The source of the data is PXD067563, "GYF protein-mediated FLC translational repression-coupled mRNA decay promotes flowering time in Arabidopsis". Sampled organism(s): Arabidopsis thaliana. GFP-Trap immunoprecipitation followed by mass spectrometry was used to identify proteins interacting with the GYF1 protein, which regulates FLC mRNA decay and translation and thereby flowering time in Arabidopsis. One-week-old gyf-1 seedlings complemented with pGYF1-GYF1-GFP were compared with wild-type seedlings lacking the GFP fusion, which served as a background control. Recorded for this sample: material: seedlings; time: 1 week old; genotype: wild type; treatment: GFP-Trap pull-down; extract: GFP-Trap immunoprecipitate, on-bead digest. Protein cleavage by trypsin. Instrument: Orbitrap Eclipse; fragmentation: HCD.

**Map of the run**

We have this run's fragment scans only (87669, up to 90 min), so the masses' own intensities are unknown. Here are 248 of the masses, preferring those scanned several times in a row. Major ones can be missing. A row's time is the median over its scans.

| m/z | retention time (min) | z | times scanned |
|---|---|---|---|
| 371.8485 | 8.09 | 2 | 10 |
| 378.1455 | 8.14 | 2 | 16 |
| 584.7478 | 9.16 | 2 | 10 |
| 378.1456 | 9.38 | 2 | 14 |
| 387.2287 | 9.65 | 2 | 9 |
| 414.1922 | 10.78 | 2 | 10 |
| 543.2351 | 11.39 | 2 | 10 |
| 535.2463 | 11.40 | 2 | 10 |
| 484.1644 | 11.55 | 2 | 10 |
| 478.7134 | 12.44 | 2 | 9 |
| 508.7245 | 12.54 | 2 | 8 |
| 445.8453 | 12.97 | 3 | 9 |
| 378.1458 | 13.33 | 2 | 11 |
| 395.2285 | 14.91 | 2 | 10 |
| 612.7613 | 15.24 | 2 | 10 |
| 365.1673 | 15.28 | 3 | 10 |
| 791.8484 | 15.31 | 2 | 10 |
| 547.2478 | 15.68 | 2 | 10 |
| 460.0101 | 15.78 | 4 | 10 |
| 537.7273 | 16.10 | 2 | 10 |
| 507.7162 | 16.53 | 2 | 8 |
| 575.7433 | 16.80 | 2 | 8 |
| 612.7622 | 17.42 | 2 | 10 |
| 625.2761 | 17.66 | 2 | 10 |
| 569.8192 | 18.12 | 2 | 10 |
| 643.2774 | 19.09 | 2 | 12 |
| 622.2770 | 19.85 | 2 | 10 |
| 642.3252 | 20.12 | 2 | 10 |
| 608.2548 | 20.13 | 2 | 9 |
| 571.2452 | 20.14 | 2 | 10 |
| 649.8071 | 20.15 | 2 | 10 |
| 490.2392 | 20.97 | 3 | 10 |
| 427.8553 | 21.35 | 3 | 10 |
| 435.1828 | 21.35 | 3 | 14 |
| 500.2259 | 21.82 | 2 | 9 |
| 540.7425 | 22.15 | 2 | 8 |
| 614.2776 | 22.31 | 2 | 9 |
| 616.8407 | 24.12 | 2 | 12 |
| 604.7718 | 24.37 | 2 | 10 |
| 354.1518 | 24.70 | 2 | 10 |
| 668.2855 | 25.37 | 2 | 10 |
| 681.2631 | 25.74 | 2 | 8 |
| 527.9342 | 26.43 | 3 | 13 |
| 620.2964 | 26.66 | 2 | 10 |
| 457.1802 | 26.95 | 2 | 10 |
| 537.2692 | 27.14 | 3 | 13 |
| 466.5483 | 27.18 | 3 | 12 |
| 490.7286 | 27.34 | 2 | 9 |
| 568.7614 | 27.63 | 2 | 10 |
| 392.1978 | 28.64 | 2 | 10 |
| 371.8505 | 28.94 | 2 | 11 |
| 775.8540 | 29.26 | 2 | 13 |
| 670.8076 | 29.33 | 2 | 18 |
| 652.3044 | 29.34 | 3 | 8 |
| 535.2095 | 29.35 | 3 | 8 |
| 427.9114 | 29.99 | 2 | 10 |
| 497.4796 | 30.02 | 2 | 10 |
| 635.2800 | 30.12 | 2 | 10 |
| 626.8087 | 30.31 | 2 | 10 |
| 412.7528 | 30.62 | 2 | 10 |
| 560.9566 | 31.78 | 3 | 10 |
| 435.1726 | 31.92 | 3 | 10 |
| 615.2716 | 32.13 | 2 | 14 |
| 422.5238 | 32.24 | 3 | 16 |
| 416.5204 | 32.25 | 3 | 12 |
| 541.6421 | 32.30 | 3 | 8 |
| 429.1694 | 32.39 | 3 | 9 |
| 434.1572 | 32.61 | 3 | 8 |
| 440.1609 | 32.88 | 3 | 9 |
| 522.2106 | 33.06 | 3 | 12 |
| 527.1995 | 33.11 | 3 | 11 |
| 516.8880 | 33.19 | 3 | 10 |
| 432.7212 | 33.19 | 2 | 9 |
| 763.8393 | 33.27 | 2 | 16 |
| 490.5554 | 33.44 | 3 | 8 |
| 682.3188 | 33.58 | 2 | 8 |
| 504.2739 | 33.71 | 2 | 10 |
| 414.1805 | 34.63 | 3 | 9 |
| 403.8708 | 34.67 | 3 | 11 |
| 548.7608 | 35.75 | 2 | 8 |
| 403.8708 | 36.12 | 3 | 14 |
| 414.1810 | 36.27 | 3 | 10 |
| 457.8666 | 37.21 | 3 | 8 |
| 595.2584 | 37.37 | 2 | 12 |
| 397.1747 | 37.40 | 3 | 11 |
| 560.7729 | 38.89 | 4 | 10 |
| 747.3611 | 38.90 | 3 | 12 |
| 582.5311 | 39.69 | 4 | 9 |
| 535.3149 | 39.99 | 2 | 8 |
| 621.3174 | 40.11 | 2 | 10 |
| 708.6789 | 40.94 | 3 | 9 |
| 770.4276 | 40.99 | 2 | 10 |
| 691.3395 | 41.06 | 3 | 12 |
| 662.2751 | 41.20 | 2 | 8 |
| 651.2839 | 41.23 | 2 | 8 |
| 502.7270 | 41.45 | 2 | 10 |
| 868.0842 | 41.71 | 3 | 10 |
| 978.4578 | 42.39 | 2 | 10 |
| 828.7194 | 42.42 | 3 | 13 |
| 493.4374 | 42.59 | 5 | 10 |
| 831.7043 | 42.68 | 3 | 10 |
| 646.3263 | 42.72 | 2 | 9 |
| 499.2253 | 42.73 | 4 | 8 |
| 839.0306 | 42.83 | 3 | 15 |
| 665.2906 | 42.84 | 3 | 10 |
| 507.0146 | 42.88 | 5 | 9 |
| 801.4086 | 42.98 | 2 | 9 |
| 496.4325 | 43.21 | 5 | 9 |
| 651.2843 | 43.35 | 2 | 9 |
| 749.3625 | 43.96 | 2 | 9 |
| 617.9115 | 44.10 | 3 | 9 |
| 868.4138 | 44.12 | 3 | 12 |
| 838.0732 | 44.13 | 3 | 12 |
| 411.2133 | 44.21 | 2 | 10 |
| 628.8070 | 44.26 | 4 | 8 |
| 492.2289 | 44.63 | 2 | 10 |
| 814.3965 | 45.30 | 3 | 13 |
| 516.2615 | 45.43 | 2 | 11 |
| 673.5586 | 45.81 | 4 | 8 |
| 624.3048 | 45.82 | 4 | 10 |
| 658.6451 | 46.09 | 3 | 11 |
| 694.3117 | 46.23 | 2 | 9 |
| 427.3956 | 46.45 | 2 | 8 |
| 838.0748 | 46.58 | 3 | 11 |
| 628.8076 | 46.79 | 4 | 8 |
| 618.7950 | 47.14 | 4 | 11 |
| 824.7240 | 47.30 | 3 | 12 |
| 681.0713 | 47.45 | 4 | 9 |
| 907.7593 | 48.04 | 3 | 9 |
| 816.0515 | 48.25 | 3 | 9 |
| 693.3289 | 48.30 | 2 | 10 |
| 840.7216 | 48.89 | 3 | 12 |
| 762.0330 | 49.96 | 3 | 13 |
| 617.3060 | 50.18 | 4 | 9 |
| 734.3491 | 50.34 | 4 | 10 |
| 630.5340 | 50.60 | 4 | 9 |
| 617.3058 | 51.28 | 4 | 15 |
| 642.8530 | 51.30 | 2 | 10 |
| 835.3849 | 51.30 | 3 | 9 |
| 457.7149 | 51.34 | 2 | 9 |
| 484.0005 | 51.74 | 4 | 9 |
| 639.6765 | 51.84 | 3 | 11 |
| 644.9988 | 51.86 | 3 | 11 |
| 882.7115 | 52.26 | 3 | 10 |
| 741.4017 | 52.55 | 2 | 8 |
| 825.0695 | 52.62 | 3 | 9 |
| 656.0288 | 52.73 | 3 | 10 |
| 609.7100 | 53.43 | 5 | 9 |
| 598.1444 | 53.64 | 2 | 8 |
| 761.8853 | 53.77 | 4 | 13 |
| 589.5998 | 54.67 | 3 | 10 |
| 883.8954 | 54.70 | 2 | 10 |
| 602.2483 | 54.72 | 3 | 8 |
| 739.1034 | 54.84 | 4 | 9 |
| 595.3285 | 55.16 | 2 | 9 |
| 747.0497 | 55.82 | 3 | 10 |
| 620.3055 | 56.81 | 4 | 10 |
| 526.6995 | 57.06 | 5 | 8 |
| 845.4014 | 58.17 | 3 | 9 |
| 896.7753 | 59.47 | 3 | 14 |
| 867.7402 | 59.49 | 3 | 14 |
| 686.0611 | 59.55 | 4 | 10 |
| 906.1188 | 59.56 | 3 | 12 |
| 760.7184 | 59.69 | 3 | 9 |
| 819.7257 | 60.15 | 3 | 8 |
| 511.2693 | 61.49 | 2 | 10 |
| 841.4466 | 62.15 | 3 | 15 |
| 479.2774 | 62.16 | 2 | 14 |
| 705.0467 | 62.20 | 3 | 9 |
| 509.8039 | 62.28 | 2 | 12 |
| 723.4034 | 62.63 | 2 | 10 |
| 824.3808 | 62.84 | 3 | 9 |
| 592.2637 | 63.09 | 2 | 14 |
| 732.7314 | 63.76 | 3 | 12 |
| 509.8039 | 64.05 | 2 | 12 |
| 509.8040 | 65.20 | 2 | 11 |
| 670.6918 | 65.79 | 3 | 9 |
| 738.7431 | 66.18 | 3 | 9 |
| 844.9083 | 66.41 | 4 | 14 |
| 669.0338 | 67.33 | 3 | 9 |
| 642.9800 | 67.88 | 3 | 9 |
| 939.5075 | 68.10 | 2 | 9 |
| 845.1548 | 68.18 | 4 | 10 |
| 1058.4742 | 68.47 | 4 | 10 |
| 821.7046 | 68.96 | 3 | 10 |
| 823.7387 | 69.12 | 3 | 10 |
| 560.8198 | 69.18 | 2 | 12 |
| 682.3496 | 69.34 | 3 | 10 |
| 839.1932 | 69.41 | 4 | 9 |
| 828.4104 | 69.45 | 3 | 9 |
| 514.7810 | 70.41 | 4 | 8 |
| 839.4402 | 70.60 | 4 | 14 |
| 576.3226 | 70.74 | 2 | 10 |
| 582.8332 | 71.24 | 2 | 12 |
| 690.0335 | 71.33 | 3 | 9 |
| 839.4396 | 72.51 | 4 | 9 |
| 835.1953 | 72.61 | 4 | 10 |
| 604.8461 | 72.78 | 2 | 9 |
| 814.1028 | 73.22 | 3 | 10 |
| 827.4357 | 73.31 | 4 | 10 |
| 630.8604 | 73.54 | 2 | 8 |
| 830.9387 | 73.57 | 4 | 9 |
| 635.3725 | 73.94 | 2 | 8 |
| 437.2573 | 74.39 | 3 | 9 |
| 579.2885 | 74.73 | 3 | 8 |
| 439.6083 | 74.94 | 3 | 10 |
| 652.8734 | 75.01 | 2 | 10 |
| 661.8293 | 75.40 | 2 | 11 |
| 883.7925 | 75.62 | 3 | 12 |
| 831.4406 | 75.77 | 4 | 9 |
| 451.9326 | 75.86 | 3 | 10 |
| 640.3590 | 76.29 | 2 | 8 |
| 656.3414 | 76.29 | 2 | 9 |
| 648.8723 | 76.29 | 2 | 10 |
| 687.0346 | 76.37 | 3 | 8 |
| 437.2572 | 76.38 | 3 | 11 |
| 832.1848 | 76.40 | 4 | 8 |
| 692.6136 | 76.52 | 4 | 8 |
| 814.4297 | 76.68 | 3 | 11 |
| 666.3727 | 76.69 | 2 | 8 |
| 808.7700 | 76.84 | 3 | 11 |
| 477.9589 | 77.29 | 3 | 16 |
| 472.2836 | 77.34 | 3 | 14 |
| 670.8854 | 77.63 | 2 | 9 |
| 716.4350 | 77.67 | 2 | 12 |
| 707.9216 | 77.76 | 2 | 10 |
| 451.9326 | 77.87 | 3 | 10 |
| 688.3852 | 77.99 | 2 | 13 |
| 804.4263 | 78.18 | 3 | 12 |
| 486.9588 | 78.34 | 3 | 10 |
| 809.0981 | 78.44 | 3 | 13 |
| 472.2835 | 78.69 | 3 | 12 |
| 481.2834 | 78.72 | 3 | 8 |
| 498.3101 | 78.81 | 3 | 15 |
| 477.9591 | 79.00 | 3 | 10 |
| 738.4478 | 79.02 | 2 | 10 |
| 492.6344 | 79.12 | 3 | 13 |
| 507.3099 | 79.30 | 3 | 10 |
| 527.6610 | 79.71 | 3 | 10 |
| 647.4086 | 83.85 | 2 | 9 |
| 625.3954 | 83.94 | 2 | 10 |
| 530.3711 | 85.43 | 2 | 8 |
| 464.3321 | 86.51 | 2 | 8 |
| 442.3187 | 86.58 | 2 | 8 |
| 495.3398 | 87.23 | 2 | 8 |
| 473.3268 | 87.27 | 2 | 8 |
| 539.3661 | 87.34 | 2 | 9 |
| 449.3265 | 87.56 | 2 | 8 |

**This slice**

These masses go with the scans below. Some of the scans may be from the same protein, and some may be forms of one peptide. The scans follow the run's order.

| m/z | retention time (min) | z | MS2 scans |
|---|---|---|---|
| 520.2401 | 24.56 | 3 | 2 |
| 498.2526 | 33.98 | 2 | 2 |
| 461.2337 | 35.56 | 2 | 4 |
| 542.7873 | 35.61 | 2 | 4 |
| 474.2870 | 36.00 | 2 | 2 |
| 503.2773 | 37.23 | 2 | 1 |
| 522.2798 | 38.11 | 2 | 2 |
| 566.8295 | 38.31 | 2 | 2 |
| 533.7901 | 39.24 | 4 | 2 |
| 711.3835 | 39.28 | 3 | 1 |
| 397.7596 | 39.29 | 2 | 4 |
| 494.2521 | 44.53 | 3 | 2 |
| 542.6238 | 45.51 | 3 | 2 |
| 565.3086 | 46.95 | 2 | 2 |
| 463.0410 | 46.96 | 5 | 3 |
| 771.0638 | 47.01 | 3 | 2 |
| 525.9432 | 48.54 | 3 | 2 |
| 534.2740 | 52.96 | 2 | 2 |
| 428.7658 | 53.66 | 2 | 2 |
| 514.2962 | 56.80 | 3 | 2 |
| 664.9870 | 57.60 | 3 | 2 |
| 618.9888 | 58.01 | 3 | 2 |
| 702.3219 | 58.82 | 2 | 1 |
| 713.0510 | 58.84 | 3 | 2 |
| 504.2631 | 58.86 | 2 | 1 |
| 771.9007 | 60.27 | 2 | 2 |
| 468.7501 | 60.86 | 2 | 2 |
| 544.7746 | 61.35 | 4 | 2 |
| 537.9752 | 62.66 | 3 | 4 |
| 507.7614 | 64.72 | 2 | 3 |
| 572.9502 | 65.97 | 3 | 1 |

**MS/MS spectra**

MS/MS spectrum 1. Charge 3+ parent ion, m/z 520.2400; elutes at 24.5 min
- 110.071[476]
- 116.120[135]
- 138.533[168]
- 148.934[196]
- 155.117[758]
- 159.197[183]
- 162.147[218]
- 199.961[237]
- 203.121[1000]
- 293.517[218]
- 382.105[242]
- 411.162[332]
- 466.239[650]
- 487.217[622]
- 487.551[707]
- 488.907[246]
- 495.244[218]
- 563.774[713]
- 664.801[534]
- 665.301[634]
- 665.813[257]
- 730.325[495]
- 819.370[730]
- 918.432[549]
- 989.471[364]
Assigned peaks:
- immonium H, 110.071
- a2, 203.121
- internal-DSHA, 411.162
- y4, 466.239
- y13³⁺, 487.217
- y13³⁺ iso1, 487.551
- y9²⁺, 495.244
- y10²⁺, 563.774
- y12²⁺, 664.801
- y12²⁺ iso1, 665.301
- y13²⁺, 730.325
- y7, 819.370
- y8, 918.432
- y9, 989.471
Match: VMDSHAVSEHFSGR, 99%
From: Probable sarcosine oxidase (At2g24580, Q9SJA7)

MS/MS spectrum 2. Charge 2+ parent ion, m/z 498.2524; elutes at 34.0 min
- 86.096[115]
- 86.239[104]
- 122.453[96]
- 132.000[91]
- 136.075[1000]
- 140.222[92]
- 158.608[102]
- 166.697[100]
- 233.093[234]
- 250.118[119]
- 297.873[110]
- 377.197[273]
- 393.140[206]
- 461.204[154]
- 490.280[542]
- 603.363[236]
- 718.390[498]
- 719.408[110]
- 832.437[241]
Assigned peaks:
- immonium L/I, 86.096
- immonium Y, 136.075
- a2, 250.118
- y3, 377.197
- b3, 393.140
- y4, 490.280
- y5, 603.363
- y6, 718.390
- y7, 832.437
Match: YNDIIMAR, 99%
From: Ornithine transcarbamylase, chloroplastic (OTC, O50039)

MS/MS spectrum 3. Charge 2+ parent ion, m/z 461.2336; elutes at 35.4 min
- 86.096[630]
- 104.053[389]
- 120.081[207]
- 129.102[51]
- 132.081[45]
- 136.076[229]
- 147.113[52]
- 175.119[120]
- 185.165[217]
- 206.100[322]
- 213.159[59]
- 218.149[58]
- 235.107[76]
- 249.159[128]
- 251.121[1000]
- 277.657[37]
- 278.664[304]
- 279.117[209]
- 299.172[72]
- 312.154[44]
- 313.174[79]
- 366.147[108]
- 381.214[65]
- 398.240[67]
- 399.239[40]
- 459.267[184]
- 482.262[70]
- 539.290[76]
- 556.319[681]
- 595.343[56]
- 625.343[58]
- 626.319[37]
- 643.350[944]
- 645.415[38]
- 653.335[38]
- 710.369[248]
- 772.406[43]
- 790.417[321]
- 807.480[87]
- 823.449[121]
Assigned peaks:
- immonium L/I, 86.096
- immonium M, 104.053
- immonium F, 120.081
- y1, 175.119
- internal-FS, 235.107
- a2, 251.121
- y5²⁺, 278.664
- b2, 279.117
- y6-H2O²⁺, 313.174
- b3, 366.147
- y4, 459.267
- y5-NH3, 539.290
- y5, 556.319
- y6-H2O, 625.343
- y6-NH3, 626.319
- y6, 643.350
- y7-H2O, 772.406
- y7, 790.417
Match: MFSPGNLR, 99%
From: Sedoheptulose-1,7-bisphosphatase, chloroplastic (At3g55800, P46283)
Probable co-eluting peptide: VLDITYAK/2 at m/z 461.77, with y1 147.113, b2 213.159, y2 218.149, y3 381.214, y4 482.262, y5 595.343, y6 710.369, y7 823.449

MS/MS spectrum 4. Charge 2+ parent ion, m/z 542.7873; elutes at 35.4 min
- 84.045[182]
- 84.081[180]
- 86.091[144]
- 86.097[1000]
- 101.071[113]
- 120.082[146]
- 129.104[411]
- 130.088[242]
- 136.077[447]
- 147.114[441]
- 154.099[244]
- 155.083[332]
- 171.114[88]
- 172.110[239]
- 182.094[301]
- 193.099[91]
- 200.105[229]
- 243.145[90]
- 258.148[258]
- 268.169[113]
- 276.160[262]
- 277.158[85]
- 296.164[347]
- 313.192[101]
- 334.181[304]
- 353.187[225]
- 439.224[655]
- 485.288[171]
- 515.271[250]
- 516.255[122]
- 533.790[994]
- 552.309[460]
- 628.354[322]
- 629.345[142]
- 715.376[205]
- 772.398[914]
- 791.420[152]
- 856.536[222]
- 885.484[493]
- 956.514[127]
Assigned peaks:
- immonium E-H2O, 84.045
- immonium K-NH3, 84.081
- immonium L/I, 86.097
- a1, 101.071
- y1-H2O, 129.104
- y1-NH3, 130.088
- immonium Y, 136.077
- y1, 147.114
- internal-LG, 171.114
- a2, 172.110
- b2-H2O, 182.094
- b2, 200.105
- y2-H2O, 258.148
- y2, 276.160
- internal-YI, 277.158
- b3-NH3, 296.164
- b3, 313.192
- internal-LGY, 334.181
- b4-NH3, 353.187
- y3, 439.224
- b5-H2O, 515.271
- b5-NH3, 516.255
- p-H2O²⁺, 533.790
- y4, 552.309
- b6-H2O, 628.354
- y5, 715.376
- y6, 772.398
- b7-H2O, 791.420
- y7, 885.484
- y8, 956.514
Match: QALGYIYEK, 99%
From: Large ribosomal subunit protein bL17c (RPL17, Q9M385)

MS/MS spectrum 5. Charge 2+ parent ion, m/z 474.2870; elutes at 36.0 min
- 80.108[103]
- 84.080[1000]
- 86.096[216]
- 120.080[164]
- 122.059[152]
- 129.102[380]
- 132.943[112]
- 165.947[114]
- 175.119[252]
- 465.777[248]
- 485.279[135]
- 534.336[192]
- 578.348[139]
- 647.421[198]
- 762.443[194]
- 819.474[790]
Assigned peaks:
- immonium K-NH3, 84.080
- immonium L/I, 86.096
- immonium F, 120.080
- y1, 175.119
- p-NH3²⁺, 465.777
- y4, 534.336
- y5, 647.421
- y6, 762.443
- y7, 819.474
Match: KGDLFLVR, 99%
From: Cell division control protein 48 homolog A (CDC48A, P54609) (or a close relative)

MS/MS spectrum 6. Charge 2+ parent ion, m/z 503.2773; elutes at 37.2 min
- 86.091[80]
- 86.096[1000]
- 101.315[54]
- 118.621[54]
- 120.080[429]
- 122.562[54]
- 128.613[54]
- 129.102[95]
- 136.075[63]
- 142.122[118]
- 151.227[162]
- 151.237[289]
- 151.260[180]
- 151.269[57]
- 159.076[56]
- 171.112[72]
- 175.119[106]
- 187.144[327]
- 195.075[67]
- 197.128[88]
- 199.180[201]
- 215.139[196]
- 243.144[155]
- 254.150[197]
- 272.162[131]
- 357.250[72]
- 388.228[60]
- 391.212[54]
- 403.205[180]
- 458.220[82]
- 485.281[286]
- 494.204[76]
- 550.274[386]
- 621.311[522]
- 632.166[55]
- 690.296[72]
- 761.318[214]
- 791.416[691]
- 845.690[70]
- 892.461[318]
Assigned peaks:
- immonium L/I, 86.096
- immonium F, 120.080
- internal-TG, 159.076
- internal-GL, 171.112
- y1, 175.119
- a2, 187.144
- b2-H2O, 197.128
- b2, 215.139
- b3-H2O, 254.150
- b3, 272.162
- y4, 403.205
- y5, 550.274
- y6, 621.311
- y8, 791.416
- y9, 892.461
Match: ITGLAFGGNR, 99%
From: BTB/POZ domain-containing protein At5g41330 (At5g41330, Q9FN67)

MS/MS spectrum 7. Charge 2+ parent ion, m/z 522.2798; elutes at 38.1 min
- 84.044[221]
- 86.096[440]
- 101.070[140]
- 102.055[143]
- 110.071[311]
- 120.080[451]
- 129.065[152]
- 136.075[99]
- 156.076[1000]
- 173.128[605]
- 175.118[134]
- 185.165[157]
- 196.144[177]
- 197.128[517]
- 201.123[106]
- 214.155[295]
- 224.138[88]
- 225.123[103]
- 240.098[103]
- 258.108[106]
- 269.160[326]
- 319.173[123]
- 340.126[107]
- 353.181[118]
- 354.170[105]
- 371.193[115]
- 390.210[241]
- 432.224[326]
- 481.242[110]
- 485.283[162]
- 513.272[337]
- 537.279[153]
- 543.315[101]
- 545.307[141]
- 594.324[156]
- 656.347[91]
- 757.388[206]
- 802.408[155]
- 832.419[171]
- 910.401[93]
Assigned peaks:
- immonium E-H2O, 84.044
- immonium L/I, 86.096
- a1, 101.070
- immonium E, 102.055
- immonium H, 110.071
- immonium Y, 136.075
- y1, 156.076
- a2, 214.155
- b2-H2O, 224.138
- b2-NH3, 225.123
- internal-EQ-H2O, 240.098
- internal-EQ, 258.108
- y2, 269.160
- b3-H2O, 353.181
- b3-NH3, 354.170
- b3, 371.193
- y3, 432.224
- b4-H2O, 481.242
- p-H2O²⁺, 513.272
- y4, 545.307
- b5-H2O, 594.324
- b6-H2O, 757.388
- y6, 802.408
Match: QIEQIYLH, 99%
From: Small ribosomal subunit protein uS5x (RPS2C, P49688)

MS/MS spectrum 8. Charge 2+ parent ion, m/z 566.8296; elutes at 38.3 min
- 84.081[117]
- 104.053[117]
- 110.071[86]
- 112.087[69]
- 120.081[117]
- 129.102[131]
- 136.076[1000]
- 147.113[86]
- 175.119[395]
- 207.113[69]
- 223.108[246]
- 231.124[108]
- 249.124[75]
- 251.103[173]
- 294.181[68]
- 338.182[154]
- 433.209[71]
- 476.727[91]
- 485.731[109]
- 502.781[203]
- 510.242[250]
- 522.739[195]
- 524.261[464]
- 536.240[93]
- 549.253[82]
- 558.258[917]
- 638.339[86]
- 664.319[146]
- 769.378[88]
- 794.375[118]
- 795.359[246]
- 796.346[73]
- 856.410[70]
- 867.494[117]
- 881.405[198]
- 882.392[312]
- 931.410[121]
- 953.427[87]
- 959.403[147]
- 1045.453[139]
Assigned peaks:
- immonium K-NH3, 84.081
- immonium H, 110.071
- immonium F, 120.081
- y1-H2O, 129.102
- y1, 147.113
- y2, 294.181
- y8²⁺, 502.781
- y7, 867.494
Match: KHLDVVFFK, 90%
From: Thioredoxin H3 (TRX3, Q42403)

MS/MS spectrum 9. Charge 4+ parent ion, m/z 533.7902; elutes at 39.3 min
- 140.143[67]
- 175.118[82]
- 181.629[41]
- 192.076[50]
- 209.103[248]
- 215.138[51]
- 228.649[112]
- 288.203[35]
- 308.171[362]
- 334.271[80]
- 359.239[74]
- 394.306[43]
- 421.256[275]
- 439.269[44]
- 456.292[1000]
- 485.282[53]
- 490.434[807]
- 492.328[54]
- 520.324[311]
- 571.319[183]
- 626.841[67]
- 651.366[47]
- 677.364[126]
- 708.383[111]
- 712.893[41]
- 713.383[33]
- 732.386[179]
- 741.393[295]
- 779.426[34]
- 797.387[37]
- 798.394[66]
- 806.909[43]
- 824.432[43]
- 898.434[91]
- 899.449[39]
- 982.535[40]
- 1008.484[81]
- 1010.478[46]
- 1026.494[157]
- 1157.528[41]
Assigned peaks:
- y1, 175.118
- b2, 209.103
- y4²⁺, 228.649
- y2, 288.203
- b3, 308.171
- y3, 359.239
- b4, 421.256
- y4-NH3, 439.269
- y4, 456.292
- a5, 492.328
- b5, 520.324
- y5, 571.319
- y11²⁺, 626.841
- b6, 651.366
- y12²⁺, 677.364
- b7, 708.383
- y14-H2O²⁺, 732.386
- y14²⁺, 741.393
- b8, 779.426
- y15-NH3²⁺, 798.394
- y15²⁺, 806.909
- y9, 982.535
Match: AHVIVMGATNRPNSIDPALR, 99%
From: Cell division control protein 48 homolog A (CDC48A, P54609) (or a close relative)

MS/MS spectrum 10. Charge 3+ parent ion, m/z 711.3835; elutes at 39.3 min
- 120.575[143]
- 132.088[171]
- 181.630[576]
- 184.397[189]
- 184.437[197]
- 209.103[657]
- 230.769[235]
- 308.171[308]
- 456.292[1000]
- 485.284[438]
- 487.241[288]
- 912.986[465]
Same neutral mass as scan 9, at another charge and at about the same time. Recurring here: that scan's b2, b3 and y4.
Assigned peaks:
- b2, 209.103
- b3, 308.171
- y4, 456.292
- y17²⁺, 912.986
Match: AHVIVMGATNRPNSIDPALR, 60%; else something unlisted, 40%
From: Cell division control protein 48 homolog A (CDC48A, P54609) (or a close relative), if the peptide is right

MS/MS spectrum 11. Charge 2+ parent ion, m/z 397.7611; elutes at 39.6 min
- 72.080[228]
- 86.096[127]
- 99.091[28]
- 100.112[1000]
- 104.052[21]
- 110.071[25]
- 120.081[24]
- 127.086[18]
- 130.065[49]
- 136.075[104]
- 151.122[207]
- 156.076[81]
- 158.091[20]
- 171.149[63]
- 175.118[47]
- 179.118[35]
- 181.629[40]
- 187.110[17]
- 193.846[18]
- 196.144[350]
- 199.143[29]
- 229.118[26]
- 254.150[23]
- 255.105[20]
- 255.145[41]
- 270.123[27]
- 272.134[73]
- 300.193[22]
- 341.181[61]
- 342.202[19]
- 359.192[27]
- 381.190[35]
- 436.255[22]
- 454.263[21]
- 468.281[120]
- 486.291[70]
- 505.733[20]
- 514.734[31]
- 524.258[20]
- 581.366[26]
Assigned peaks: nothing assigned
Match: unidentified

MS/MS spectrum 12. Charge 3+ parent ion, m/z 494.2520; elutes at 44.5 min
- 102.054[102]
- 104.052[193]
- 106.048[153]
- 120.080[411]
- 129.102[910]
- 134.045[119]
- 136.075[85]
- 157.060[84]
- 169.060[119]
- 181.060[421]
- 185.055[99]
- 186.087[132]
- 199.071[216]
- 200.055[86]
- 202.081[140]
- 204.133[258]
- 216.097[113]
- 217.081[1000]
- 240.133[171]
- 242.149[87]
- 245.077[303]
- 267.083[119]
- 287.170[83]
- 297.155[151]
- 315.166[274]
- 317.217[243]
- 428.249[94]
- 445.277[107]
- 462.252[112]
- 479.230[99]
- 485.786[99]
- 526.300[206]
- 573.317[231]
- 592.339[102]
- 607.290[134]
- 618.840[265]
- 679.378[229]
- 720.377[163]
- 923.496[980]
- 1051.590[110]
Assigned peaks:
- immonium E, 102.054
- immonium F, 120.080
- y1-H2O, 129.102
- internal-GQ, 186.087
- y2, 204.133
- a2, 217.081
- internal-QI, 242.149
- b2, 245.077
- y3, 317.217
- y4-NH3, 428.249
- y4, 445.277
- y8²⁺, 462.252
- internal-PFSF, 479.230
- y9²⁺, 526.300
- y5, 592.339
- internal-PFSFQ, 607.290
- y11²⁺, 618.840
- y6, 679.378
- y8, 923.496
- y9, 1051.590
Match: DEGQKPFSFQIGK, 99%
From: Peptidyl-prolyl cis-trans isomerase FKBP12 (FKBP12, Q8LGG0)

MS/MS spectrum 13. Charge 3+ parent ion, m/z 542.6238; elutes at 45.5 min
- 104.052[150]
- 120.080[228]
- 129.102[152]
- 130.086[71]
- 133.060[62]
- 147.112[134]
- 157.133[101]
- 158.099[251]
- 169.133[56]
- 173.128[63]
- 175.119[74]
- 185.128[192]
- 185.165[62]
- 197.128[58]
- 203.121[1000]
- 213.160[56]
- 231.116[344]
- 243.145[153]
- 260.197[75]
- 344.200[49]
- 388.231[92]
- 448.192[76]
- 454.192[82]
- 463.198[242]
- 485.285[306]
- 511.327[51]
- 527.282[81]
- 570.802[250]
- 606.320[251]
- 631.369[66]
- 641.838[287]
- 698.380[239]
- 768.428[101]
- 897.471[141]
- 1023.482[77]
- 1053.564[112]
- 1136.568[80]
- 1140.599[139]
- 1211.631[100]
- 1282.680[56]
Assigned peaks:
- immonium M, 104.052
- y1-H2O, 129.102
- y1-NH3, 130.086
- y1, 147.112
- internal-LA-CO, 157.133
- internal-LA, 185.128
- internal-VL-CO, 185.165
- a2, 203.121
- internal-VL, 213.160
- b2, 231.116
- y2, 260.197
- b3, 344.200
- y9²⁺, 527.282
- y10²⁺, 570.802
- y11²⁺, 606.320
- y5, 631.369
- y12²⁺, 641.838
- y13²⁺, 698.380
- y6, 768.428
- y7, 897.471
- y9, 1053.564
- y10, 1140.599
- y11, 1211.631
- y12, 1282.680
Match: MVLAASGVEHEELLK, 98%
From: Probable mitochondrial-processing peptidase subunit alpha-1, mitochondrial (MPPalpha1, Q9ZU25)

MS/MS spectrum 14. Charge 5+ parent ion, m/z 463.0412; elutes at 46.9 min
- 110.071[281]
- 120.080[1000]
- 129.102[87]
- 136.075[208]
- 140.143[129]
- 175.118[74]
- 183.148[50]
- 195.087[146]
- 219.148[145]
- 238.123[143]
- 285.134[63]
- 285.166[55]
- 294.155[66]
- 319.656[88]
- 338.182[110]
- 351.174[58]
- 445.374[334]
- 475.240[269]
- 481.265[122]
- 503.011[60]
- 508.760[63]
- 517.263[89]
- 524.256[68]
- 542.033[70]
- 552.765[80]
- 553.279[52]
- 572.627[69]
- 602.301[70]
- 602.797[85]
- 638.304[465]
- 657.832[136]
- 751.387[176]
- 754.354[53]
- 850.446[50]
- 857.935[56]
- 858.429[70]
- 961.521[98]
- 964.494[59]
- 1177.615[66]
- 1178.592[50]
Assigned peaks:
- immonium H, 110.071
- immonium F, 120.080
- immonium Y, 136.075
- y1, 175.118
- internal-GH, 195.087
- a2, 219.148
- y3²⁺, 238.123
- internal-FH, 285.134
- internal-VGH, 294.155
- y4²⁺, 319.656
- y2, 338.182
- internal-VGHG, 351.174
- y3, 475.240
- y7²⁺, 481.265
- b12-H2O²⁺, 602.301
- y4, 638.304
- y10²⁺, 657.832
- b8, 751.387
- b9, 850.446
- y14²⁺, 857.935
- y14²⁺ iso1, 858.429
- y7, 961.521
Match: FVGHGVGPVFHSEPLIYHYR, 99%
From: Methionine aminopeptidase 1B, chloroplastic (MAP1B, Q9FV52)

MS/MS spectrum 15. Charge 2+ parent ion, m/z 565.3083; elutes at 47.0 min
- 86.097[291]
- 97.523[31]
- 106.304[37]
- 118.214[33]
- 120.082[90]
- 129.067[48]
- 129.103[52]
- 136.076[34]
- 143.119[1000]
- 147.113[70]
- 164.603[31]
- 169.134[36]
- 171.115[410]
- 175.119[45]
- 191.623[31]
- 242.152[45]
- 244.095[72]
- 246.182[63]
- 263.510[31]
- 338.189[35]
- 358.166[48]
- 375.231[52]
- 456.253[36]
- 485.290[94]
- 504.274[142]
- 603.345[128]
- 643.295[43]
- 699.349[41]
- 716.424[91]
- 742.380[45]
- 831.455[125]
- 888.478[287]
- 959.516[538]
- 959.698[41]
Assigned peaks:
- immonium L/I, 86.097
- internal-AG, 129.067
- y1-H2O, 129.103
- a2, 143.119
- y1, 147.113
- b2, 171.115
- b3, 242.152
- internal-AGD, 244.095
- y2, 246.182
- internal-VEE, 358.166
- y3, 375.231
- y4, 504.274
- y5, 603.345
- y6, 716.424
- y7, 831.455
- y8, 888.478
- y9, 959.516
Match: GIAGDLVEEVK, 99%
From: Phenylalanine--tRNA ligase, chloroplastic/mitochondrial (At3g58140, Q94K73)

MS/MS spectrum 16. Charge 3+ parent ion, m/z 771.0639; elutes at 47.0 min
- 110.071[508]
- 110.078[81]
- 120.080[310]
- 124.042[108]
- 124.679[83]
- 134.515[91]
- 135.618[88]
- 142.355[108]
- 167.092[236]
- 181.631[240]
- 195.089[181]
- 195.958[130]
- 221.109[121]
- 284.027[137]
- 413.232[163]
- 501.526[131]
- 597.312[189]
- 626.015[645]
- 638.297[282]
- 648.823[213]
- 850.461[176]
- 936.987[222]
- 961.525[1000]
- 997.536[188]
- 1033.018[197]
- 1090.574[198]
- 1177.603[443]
The same neutral mass as scan 14, in a different charge state and at about the same time. Recurring here: that scan's b9, y4 and y7.
Assigned peaks:
- immonium H, 110.071
- immonium F, 120.080
- internal-GH-CO, 167.092
- internal-GH, 195.089
- b6, 597.312
- y4, 638.297
- y10-H2O²⁺, 648.823
- b9, 850.461
- y7, 961.525
- b10, 997.536
- y18²⁺, 1033.018
- y8, 1090.574
- y9, 1177.603
Match: FVGHGVGPVFHSEPLIYHYR, 90%
From: Methionine aminopeptidase 1B, chloroplastic (MAP1B, Q9FV52)

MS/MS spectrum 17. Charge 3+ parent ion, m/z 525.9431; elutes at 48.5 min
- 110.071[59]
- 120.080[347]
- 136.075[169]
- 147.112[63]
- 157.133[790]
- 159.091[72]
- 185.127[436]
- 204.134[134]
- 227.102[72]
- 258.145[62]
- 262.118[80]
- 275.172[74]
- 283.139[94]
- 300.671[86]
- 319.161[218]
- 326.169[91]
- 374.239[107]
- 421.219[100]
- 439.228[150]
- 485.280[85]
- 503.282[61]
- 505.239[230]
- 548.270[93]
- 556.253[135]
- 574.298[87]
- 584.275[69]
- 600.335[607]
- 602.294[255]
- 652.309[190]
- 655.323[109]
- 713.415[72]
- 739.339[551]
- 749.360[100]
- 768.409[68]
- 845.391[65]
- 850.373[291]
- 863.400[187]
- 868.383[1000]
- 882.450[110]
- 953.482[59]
Assigned peaks:
- immonium H, 110.071
- immonium F, 120.080
- immonium Y, 136.075
- y1, 147.112
- y2-NH3, 258.145
- y2, 275.172
- y5²⁺, 300.671
- internal-PEV, 326.169
- y3, 374.239
- b4-H2O, 421.219
- b4, 439.228
- y4, 503.282
- a5, 574.298
- b5-H2O, 584.275
- y5, 600.335
- b5, 602.294
- y6, 713.415
- b6, 749.360
- b7-H2O, 845.391
- b7, 863.400
Match: HTTVYFNLPEVQK, 99%
From: Serine carboxypeptidase-like 29 (SCPL29, Q949Q7)

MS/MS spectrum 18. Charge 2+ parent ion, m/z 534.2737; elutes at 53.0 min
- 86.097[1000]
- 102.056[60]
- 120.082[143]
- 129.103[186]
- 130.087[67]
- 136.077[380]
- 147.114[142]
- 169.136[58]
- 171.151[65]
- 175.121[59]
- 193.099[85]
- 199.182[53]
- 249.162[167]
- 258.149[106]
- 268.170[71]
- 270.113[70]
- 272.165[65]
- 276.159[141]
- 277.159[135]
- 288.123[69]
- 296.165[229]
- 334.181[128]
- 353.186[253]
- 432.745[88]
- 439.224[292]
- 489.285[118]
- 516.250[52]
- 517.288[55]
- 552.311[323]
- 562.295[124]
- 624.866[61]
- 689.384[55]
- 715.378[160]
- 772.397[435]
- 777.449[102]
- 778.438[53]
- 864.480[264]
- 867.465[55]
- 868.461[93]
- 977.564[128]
Compared with scan 4, the neutral mass is about 17.03 Da lighter. Shared peaks include scan 4's y1, y2, y3, y4, y5 and y6. Moved by the same mass: scan 4's b3 to 296.165.
Assigned peaks:
- immonium L/I, 86.097
- immonium E, 102.056
- y1-H2O, 129.103
- y1-NH3, 130.087
- immonium Y, 136.077
- y1, 147.114
- y2-H2O, 258.149
- a3, 268.170
- y2, 276.159
- b3, 296.165
- b4, 353.186
- y3, 439.224
- b5, 516.250
- y4, 552.311
- y5, 715.378
- y6, 772.397
- y7-H2O, 867.465
- y7-NH3, 868.461
Match: [-17.0265]-QALGYIYEK, 99%
From: Large ribosomal subunit protein bL17c (RPL17, Q9M385)
Probable co-eluting peptide: LYGVEPVESAILSGGKPGPHK/4 at m/z 534.54, with b2 277.159, b3 334.181, b5 562.295, y8 777.449, y9 864.480, y10 977.564

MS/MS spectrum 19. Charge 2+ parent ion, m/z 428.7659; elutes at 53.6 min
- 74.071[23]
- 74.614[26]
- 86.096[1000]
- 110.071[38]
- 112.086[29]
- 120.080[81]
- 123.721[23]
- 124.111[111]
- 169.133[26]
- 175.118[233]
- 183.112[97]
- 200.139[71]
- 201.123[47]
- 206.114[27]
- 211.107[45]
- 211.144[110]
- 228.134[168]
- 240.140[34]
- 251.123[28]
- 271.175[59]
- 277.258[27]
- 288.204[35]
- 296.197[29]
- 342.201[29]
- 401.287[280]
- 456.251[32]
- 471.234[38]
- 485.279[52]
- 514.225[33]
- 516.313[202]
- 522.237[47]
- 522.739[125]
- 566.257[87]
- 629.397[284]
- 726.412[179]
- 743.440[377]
Assigned peaks:
- immonium L/I, 86.096
- immonium R-NH3, 112.086
- y1, 175.118
- a2, 200.139
- b2-NH3, 211.107
- b2, 228.134
- y2-NH3, 271.175
- y2, 288.204
- internal-LDI, 342.201
- y3, 401.287
- y4, 516.313
- y5, 629.397
- y6-NH3, 726.412
- y6, 743.440
Match: INLDILR, 50%; else LNLDLIR, 50%
Leucine and isoleucine cannot be told apart here.
From: Valine--tRNA ligase, mitochondrial 1 (TWN2, P93736) (or a close relative)

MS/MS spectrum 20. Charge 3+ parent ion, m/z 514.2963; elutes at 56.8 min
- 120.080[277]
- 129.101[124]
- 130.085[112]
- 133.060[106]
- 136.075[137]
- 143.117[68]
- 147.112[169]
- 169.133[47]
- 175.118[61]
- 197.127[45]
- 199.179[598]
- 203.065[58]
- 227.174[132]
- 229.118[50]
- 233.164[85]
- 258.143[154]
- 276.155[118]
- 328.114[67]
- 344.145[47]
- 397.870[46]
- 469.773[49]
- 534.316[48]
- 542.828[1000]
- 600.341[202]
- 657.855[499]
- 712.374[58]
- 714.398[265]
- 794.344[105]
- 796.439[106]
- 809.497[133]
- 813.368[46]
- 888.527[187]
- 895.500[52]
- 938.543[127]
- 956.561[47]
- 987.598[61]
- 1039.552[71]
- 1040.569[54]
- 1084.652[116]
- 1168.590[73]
Assigned peaks:
- immonium F, 120.080
- y1-H2O, 129.101
- y1-NH3, 130.085
- y1, 147.112
- internal-PV-CO, 169.133
- internal-PV, 197.127
- a2, 199.179
- b2, 227.174
- internal-LD, 229.118
- y2-H2O, 258.143
- y2, 276.155
- internal-DDP, 328.114
- internal-LDD, 344.145
- y9-NH3²⁺, 534.316
- y9²⁺, 542.828
- y10²⁺, 600.341
- y11²⁺, 657.855
- y12²⁺, 714.398
- y7, 888.527
- y8, 987.598
- y9, 1084.652
Match: LLDDPVFRPLVEK, 99%
From: L-ascorbate peroxidase 1, cytosolic (APX1, Q05431)

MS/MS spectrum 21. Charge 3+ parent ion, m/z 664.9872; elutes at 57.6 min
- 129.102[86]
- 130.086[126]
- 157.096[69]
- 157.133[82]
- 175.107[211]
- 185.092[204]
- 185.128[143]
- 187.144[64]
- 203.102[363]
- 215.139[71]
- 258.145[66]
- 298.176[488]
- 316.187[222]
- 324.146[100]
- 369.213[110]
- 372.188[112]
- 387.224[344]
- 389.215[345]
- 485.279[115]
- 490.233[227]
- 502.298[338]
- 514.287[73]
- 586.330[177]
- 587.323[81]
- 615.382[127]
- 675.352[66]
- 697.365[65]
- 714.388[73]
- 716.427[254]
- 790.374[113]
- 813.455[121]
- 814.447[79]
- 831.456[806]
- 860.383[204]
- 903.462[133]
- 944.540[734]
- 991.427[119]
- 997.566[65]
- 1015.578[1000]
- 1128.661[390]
Assigned peaks:
- y1-H2O, 129.102
- y1-NH3, 130.086
- b2, 324.146
- y4, 490.233
- y6, 675.352
- y7, 790.374
- b7, 860.383
- y8, 903.462
- b8, 991.427
Match: HWFFAGNMVIDGKPMDK, 90%
From: Probable phosphoribosylformylglycinamidine synthase, chloroplastic/mitochondrial (At1g74260, Q9M8D3)
Probable co-eluting peptide: TTIAIDTILNQK/2 at m/z 665.88, with b2 203.102, b3 316.187, b4 387.224, y3 389.215, y4 502.298, y5 615.382, y6 716.427, y7 831.456, y8 944.540, y9 1015.578, y10 1128.661

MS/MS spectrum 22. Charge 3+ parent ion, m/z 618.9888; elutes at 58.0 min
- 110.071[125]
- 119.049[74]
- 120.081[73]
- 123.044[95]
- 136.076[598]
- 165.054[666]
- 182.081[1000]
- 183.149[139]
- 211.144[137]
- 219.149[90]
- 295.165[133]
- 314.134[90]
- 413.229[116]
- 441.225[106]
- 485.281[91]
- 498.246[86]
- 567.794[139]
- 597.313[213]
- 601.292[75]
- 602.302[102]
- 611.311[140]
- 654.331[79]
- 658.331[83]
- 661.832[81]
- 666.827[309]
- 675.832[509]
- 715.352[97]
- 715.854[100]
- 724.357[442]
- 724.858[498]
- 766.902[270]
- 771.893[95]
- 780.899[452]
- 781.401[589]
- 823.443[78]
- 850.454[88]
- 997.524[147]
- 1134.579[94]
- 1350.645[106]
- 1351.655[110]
Compared with scan 16, this peptide measures about 456.23 Da lighter. Recurring here: scan 16's b6, b9 and b10.
Assigned peaks:
- immonium H, 110.071
- immonium F, 120.081
- immonium Y, 136.076
- y1, 182.081
- internal-PL-CO, 183.149
- internal-PL, 211.144
- a2, 219.149
- y2, 295.165
- internal-SEP, 314.134
- a4, 413.229
- b4, 441.225
- b5, 498.246
- b11²⁺, 567.794
- b6, 597.313
- b12-H2O²⁺, 602.302
- b12²⁺, 611.311
- b7, 654.331
- b13-H2O²⁺, 666.827
- b13²⁺, 675.832
- b14-H2O²⁺, 715.352
- b14-H2O²⁺ iso1, 715.854
- b14²⁺, 724.357
- b14²⁺ iso1, 724.858
- b15-H2O²⁺, 771.893
- b15²⁺, 780.899
- b15²⁺ iso1, 781.401
- b9, 850.454
- b10, 997.524
- b11, 1134.579
- b13, 1350.645
- b13 iso1, 1351.655
Match: FVGHGVGPVFHSEPLIY, 99%
From: Methionine aminopeptidase 1B, chloroplastic (MAP1B, Q9FV52)

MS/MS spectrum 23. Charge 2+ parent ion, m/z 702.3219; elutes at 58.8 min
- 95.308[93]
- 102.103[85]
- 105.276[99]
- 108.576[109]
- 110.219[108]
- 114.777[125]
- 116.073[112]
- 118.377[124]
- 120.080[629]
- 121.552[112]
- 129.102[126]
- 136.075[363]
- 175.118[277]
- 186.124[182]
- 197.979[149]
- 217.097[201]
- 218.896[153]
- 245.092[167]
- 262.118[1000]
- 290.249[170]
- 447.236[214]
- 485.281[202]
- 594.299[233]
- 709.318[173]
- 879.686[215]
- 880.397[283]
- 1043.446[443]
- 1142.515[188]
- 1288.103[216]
Assigned peaks:
- immonium F, 120.080
- y1-H2O, 129.102
- immonium Y, 136.075
- y2-H2O, 186.124
- b2-NH3, 245.092
- b2, 262.118
- y4, 447.236
- y5, 594.299
- y6, 709.318
- y8, 880.397
- y9, 1043.446
- y10, 1142.515
Match: FNVYGNDFGWGK, 99%
From: HXXXD-type acyl-transferase family protein (At5g67150, A0A5S9YI09)

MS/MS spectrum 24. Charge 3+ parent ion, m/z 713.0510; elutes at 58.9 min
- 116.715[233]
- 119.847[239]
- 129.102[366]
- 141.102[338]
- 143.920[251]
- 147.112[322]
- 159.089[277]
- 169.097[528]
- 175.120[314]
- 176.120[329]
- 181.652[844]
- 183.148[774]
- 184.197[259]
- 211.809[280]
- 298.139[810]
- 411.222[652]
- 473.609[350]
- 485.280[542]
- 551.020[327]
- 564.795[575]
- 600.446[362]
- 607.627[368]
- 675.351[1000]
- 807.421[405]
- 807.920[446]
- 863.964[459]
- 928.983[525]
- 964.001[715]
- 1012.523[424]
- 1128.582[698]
Assigned peaks:
- y1-H2O, 129.102
- y1, 147.112
- a2, 183.148
- internal-PAE, 298.139
- b4, 411.222
- y10²⁺, 564.795
- y19³⁺, 675.351
- y15²⁺, 807.421
- y15²⁺ iso1, 807.920
- y16²⁺, 863.964
- y18²⁺, 964.001
- y19²⁺, 1012.523
- y10, 1128.582
Match: IPAELTAALEPIKDNDEAVK, 90%
From: Methylenetetrahydrofolate reductase (NADH) 1 (MTHFR1, Q9SE60)

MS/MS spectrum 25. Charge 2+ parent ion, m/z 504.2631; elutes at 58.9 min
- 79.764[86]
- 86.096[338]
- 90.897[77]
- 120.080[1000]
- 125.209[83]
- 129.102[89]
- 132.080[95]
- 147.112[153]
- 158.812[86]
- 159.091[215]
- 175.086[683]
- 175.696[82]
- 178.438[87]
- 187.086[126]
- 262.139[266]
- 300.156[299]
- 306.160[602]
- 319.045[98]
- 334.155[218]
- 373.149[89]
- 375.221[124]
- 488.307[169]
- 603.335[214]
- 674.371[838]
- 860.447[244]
Assigned peaks:
- immonium L/I, 86.096
- immonium F, 120.080
- y1-H2O, 129.102
- y1, 147.112
- immonium W, 159.091
- y2, 262.139
- internal-ADL, 300.156
- a2, 306.160
- b2, 334.155
- internal-WAD, 373.149
- y3, 375.221
- y4, 488.307
- y5, 603.335
- y6, 674.371
- y7, 860.447
Match: FWADLIDK, 99%
From: Glutathione S-transferase U27 (GSTU27, Q9LZG7)

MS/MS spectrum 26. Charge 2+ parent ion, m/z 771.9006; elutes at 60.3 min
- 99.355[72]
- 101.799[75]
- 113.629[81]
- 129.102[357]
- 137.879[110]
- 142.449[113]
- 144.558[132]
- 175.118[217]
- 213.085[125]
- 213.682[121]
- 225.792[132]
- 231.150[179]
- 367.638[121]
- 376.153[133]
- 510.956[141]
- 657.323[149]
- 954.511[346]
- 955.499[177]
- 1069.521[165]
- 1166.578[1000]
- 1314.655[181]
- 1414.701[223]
Assigned peaks:
- y1, 175.118
- internal-PD, 213.085
- y10²⁺, 657.323
- y7, 954.511
- y8, 1069.521
- y9, 1166.578
- y11, 1414.701
Match: KTFPDYFQVLER, 99%
From: 3-phosphoshikimate 1-carboxyvinyltransferase, chloroplastic (At2g45300, P05466)

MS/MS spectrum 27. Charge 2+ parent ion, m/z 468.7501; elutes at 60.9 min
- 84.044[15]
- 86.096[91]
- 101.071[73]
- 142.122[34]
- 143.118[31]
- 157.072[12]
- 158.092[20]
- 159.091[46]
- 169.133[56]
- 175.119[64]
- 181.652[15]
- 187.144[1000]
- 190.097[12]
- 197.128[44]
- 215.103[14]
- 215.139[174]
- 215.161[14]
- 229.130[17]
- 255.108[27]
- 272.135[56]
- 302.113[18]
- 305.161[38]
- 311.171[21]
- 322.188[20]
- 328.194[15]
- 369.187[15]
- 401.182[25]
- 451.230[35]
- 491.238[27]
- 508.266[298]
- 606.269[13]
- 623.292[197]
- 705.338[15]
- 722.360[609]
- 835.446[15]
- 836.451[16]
Assigned peaks:
- immonium L/I, 86.096
- y1-NH3, 158.092
- immonium W, 159.091
- y1, 175.119
- a2, 187.144
- b2-H2O, 197.128
- internal-VD, 215.103
- b2, 215.139
- internal-DW, 302.113
- y2-NH3, 305.161
- y2, 322.188
- internal-VDW, 401.182
- y3-NH3, 491.238
- y3, 508.266
- y4-NH3, 606.269
- y4, 623.292
- y5-NH3, 705.338
- y5, 722.360
- y6, 835.446
- y6 iso1, 836.451
Match: TIVDWFR, 99%
From: Initiation factor 4F subunit (DUF1350) (T18D12_110, Q9M236)

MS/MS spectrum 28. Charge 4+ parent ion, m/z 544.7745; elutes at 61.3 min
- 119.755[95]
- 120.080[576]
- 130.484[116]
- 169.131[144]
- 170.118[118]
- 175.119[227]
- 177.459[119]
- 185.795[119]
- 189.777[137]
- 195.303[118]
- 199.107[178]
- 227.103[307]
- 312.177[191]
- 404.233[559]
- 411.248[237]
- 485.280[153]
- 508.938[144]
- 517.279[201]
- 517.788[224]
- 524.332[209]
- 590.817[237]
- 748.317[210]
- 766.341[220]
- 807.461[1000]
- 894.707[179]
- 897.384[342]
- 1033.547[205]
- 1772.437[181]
Assigned peaks:
- immonium F, 120.080
- y1, 175.119
- internal-PE-CO, 199.107
- internal-PE, 227.103
- y2, 312.177
- y6²⁺, 404.233
- y3, 411.248
- y8²⁺, 517.279
- y4, 524.332
- y9²⁺, 590.817
- b7, 766.341
- y6, 807.461
- b8, 897.384
- y8, 1033.547
Match: ANNHEVTMVFPEPWLVHR, 99%
From: Monodehydroascorbate reductase 3 (MDAR3, Q9SR59)

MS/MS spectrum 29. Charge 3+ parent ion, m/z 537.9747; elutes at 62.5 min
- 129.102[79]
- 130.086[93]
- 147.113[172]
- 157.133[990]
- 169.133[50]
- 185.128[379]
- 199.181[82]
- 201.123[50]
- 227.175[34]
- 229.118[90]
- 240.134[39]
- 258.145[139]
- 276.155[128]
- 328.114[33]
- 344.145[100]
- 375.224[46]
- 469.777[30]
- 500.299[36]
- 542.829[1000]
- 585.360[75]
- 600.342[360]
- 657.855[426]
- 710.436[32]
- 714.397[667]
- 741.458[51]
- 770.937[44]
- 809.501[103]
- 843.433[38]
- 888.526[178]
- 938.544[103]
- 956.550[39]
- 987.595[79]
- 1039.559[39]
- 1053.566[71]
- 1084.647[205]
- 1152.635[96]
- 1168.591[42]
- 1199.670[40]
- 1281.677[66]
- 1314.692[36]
Relative to scan 20, this peptide measures about 71.04 Da heavier. The peaks in common include that scan's y2, y7, y8, y9, y9²⁺, y10²⁺, y11²⁺ and y12²⁺.
Assigned peaks:
- y1-H2O, 129.102
- y1-NH3, 130.086
- y1, 147.113
- a2, 157.133
- b2, 185.128
- internal-LL-CO, 199.181
- internal-LD-CO, 201.123
- internal-LL, 227.175
- internal-LD, 229.118
- y2-H2O, 258.145
- y2, 276.155
- internal-DDP, 328.114
- internal-LDD, 344.145
- y3, 375.224
- internal-PVFR, 500.299
- y9²⁺, 542.829
- y5, 585.360
- y10²⁺, 600.342
- y11²⁺, 657.855
- internal-PVFRPL, 710.436
- y12²⁺, 714.397
- y6, 741.458
- y13²⁺, 770.937
- y7, 888.526
- y8, 987.595
- y9, 1084.647
- y10, 1199.670
- y11, 1314.692
Match: ALLDDPVFRPLVEK, 99%
From: L-ascorbate peroxidase 1, cytosolic (APX1, Q05431)

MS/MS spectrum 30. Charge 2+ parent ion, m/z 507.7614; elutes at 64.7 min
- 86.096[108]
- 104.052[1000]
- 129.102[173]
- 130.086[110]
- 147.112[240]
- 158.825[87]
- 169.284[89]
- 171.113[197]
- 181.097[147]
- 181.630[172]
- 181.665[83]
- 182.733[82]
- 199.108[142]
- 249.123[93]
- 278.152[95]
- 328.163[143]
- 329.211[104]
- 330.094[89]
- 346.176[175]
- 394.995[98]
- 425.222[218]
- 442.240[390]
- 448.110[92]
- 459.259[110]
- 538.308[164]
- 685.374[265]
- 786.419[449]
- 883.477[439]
Assigned peaks:
- immonium L/I, 86.096
- immonium M, 104.052
- y1-H2O, 129.102
- y1-NH3, 130.086
- y1, 147.112
- internal-PT-CO, 171.113
- internal-PT-H2O, 181.097
- internal-PT, 199.108
- internal-TF, 249.123
- y2, 278.152
- internal-PTF-H2O, 328.163
- internal-PTF, 346.176
- y3, 425.222
- y7²⁺, 442.240
- internal-PTFI, 459.259
- y4, 538.308
- y5, 685.374
- y6, 786.419
- y7, 883.477
Match: MPTFIFMK, 99%
From: Thioredoxin H3 (TRX3, Q42403)

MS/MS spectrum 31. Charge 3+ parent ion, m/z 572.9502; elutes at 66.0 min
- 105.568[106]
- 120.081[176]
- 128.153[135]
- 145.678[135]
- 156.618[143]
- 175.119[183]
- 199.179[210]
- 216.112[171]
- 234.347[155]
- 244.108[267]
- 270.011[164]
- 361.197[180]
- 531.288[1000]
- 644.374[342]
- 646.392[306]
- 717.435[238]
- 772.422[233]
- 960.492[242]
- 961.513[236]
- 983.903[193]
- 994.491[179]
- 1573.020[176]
Assigned peaks:
- y1, 175.119
- a2, 216.112
- b2, 244.108
- y5, 531.288
- y6, 644.374
- y9, 960.492
Match: GWDEGVIGMQIGEVAR, 90%
From: Peptidyl-prolyl cis-trans isomerase FKBP12 (FKBP12, Q8LGG0)

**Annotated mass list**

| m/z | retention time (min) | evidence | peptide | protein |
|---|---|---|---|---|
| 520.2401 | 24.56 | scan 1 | VMDSHAVSEHFSGR | At2g24580 |
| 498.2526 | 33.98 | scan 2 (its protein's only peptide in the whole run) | YNDIIMAR | OTC (rests on one peptide) |
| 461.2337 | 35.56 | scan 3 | MFSPGNLR | At3g55800 |
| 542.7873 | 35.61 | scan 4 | QALGYIYEK | RPL17 |
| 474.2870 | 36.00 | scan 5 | KGDLFLVR | CDC48A (or a close relative) |
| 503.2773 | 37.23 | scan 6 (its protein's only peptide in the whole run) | ITGLAFGGNR | At5g41330 (rests on one peptide) |
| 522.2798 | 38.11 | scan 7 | QIEQIYLH | RPS2C |
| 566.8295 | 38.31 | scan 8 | KHLDVVFFK | TRX3 |
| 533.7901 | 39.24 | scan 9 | AHVIVMGATNRPNSIDPALR | CDC48A (or a close relative) |
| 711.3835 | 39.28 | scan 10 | AHVIVMGATNRPNSIDPALR (uncertain) | CDC48A (or a close relative), if the peptide is right |
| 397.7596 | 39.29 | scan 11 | unassigned | - |
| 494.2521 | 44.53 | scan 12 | DEGQKPFSFQIGK | FKBP12 |
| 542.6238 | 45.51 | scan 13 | MVLAASGVEHEELLK | MPPalpha1 |
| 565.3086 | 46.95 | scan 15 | GIAGDLVEEVK | At3g58140 |
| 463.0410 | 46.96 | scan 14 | FVGHGVGPVFHSEPLIYHYR | MAP1B |
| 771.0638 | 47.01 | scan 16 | FVGHGVGPVFHSEPLIYHYR | MAP1B |
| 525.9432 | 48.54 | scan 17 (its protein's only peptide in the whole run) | HTTVYFNLPEVQK | SCPL29 (rests on one peptide) |
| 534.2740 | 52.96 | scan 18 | [-17.0265]-QALGYIYEK | RPL17 |
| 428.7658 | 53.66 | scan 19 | INLDILR (I or L uncertain) | TWN2 (or a close relative) |
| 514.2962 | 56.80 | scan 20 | LLDDPVFRPLVEK | APX1 |
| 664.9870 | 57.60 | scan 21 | HWFFAGNMVIDGKPMDK | At1g74260 |
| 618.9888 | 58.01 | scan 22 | FVGHGVGPVFHSEPLIY | MAP1B |
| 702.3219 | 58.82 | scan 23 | FNVYGNDFGWGK | HXXXD-type acyl-transferase family protein (A0A5S9YI09) |
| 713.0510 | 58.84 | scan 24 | IPAELTAALEPIKDNDEAVK | MTHFR1 |
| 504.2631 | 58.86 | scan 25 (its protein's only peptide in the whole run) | FWADLIDK | GSTU27 (rests on one peptide) |
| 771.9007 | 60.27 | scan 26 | KTFPDYFQVLER | At2g45300 |
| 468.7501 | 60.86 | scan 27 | TIVDWFR | Initiation factor 4F subunit (DUF1350) (Q9M236) |
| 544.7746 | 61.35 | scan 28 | ANNHEVTMVFPEPWLVHR | MDAR3 |
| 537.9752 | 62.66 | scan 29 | ALLDDPVFRPLVEK | APX1 |
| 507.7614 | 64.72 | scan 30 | MPTFIFMK | TRX3 |
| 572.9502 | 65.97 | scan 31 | GWDEGVIGMQIGEVAR | FKBP12 |

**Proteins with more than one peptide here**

- Scans 5 and 9: 2 peptides of Cell division control protein 48 homolog A (CDC48A, P54609). These scans cover residues 152-159 and 342-361 of its 809 residues. Each could also come from a close relative. Scan 10 may belong here too.
- Scans 8 and 30: 2 peptides of Thioredoxin H3 (TRX3, Q42403). These scans cover residues 55-63 and 81-88 of its 118 residues.
- Scans 12 and 31: 2 peptides of Peptidyl-prolyl cis-trans isomerase FKBP12 (FKBP12, Q8LGG0). These scans cover residues 44-56 and 62-77 of its 112 residues.
- Scans 14, 16 and 22: 2 peptides of Methionine aminopeptidase 1B, chloroplastic (MAP1B, Q9FV52). These scans cover residues 287-306 of its 369 residues.
- Scans 20 and 29: 2 peptides of L-ascorbate peroxidase 1, cytosolic (APX1, Q05431). These scans cover residues 210-223 of its 250 residues.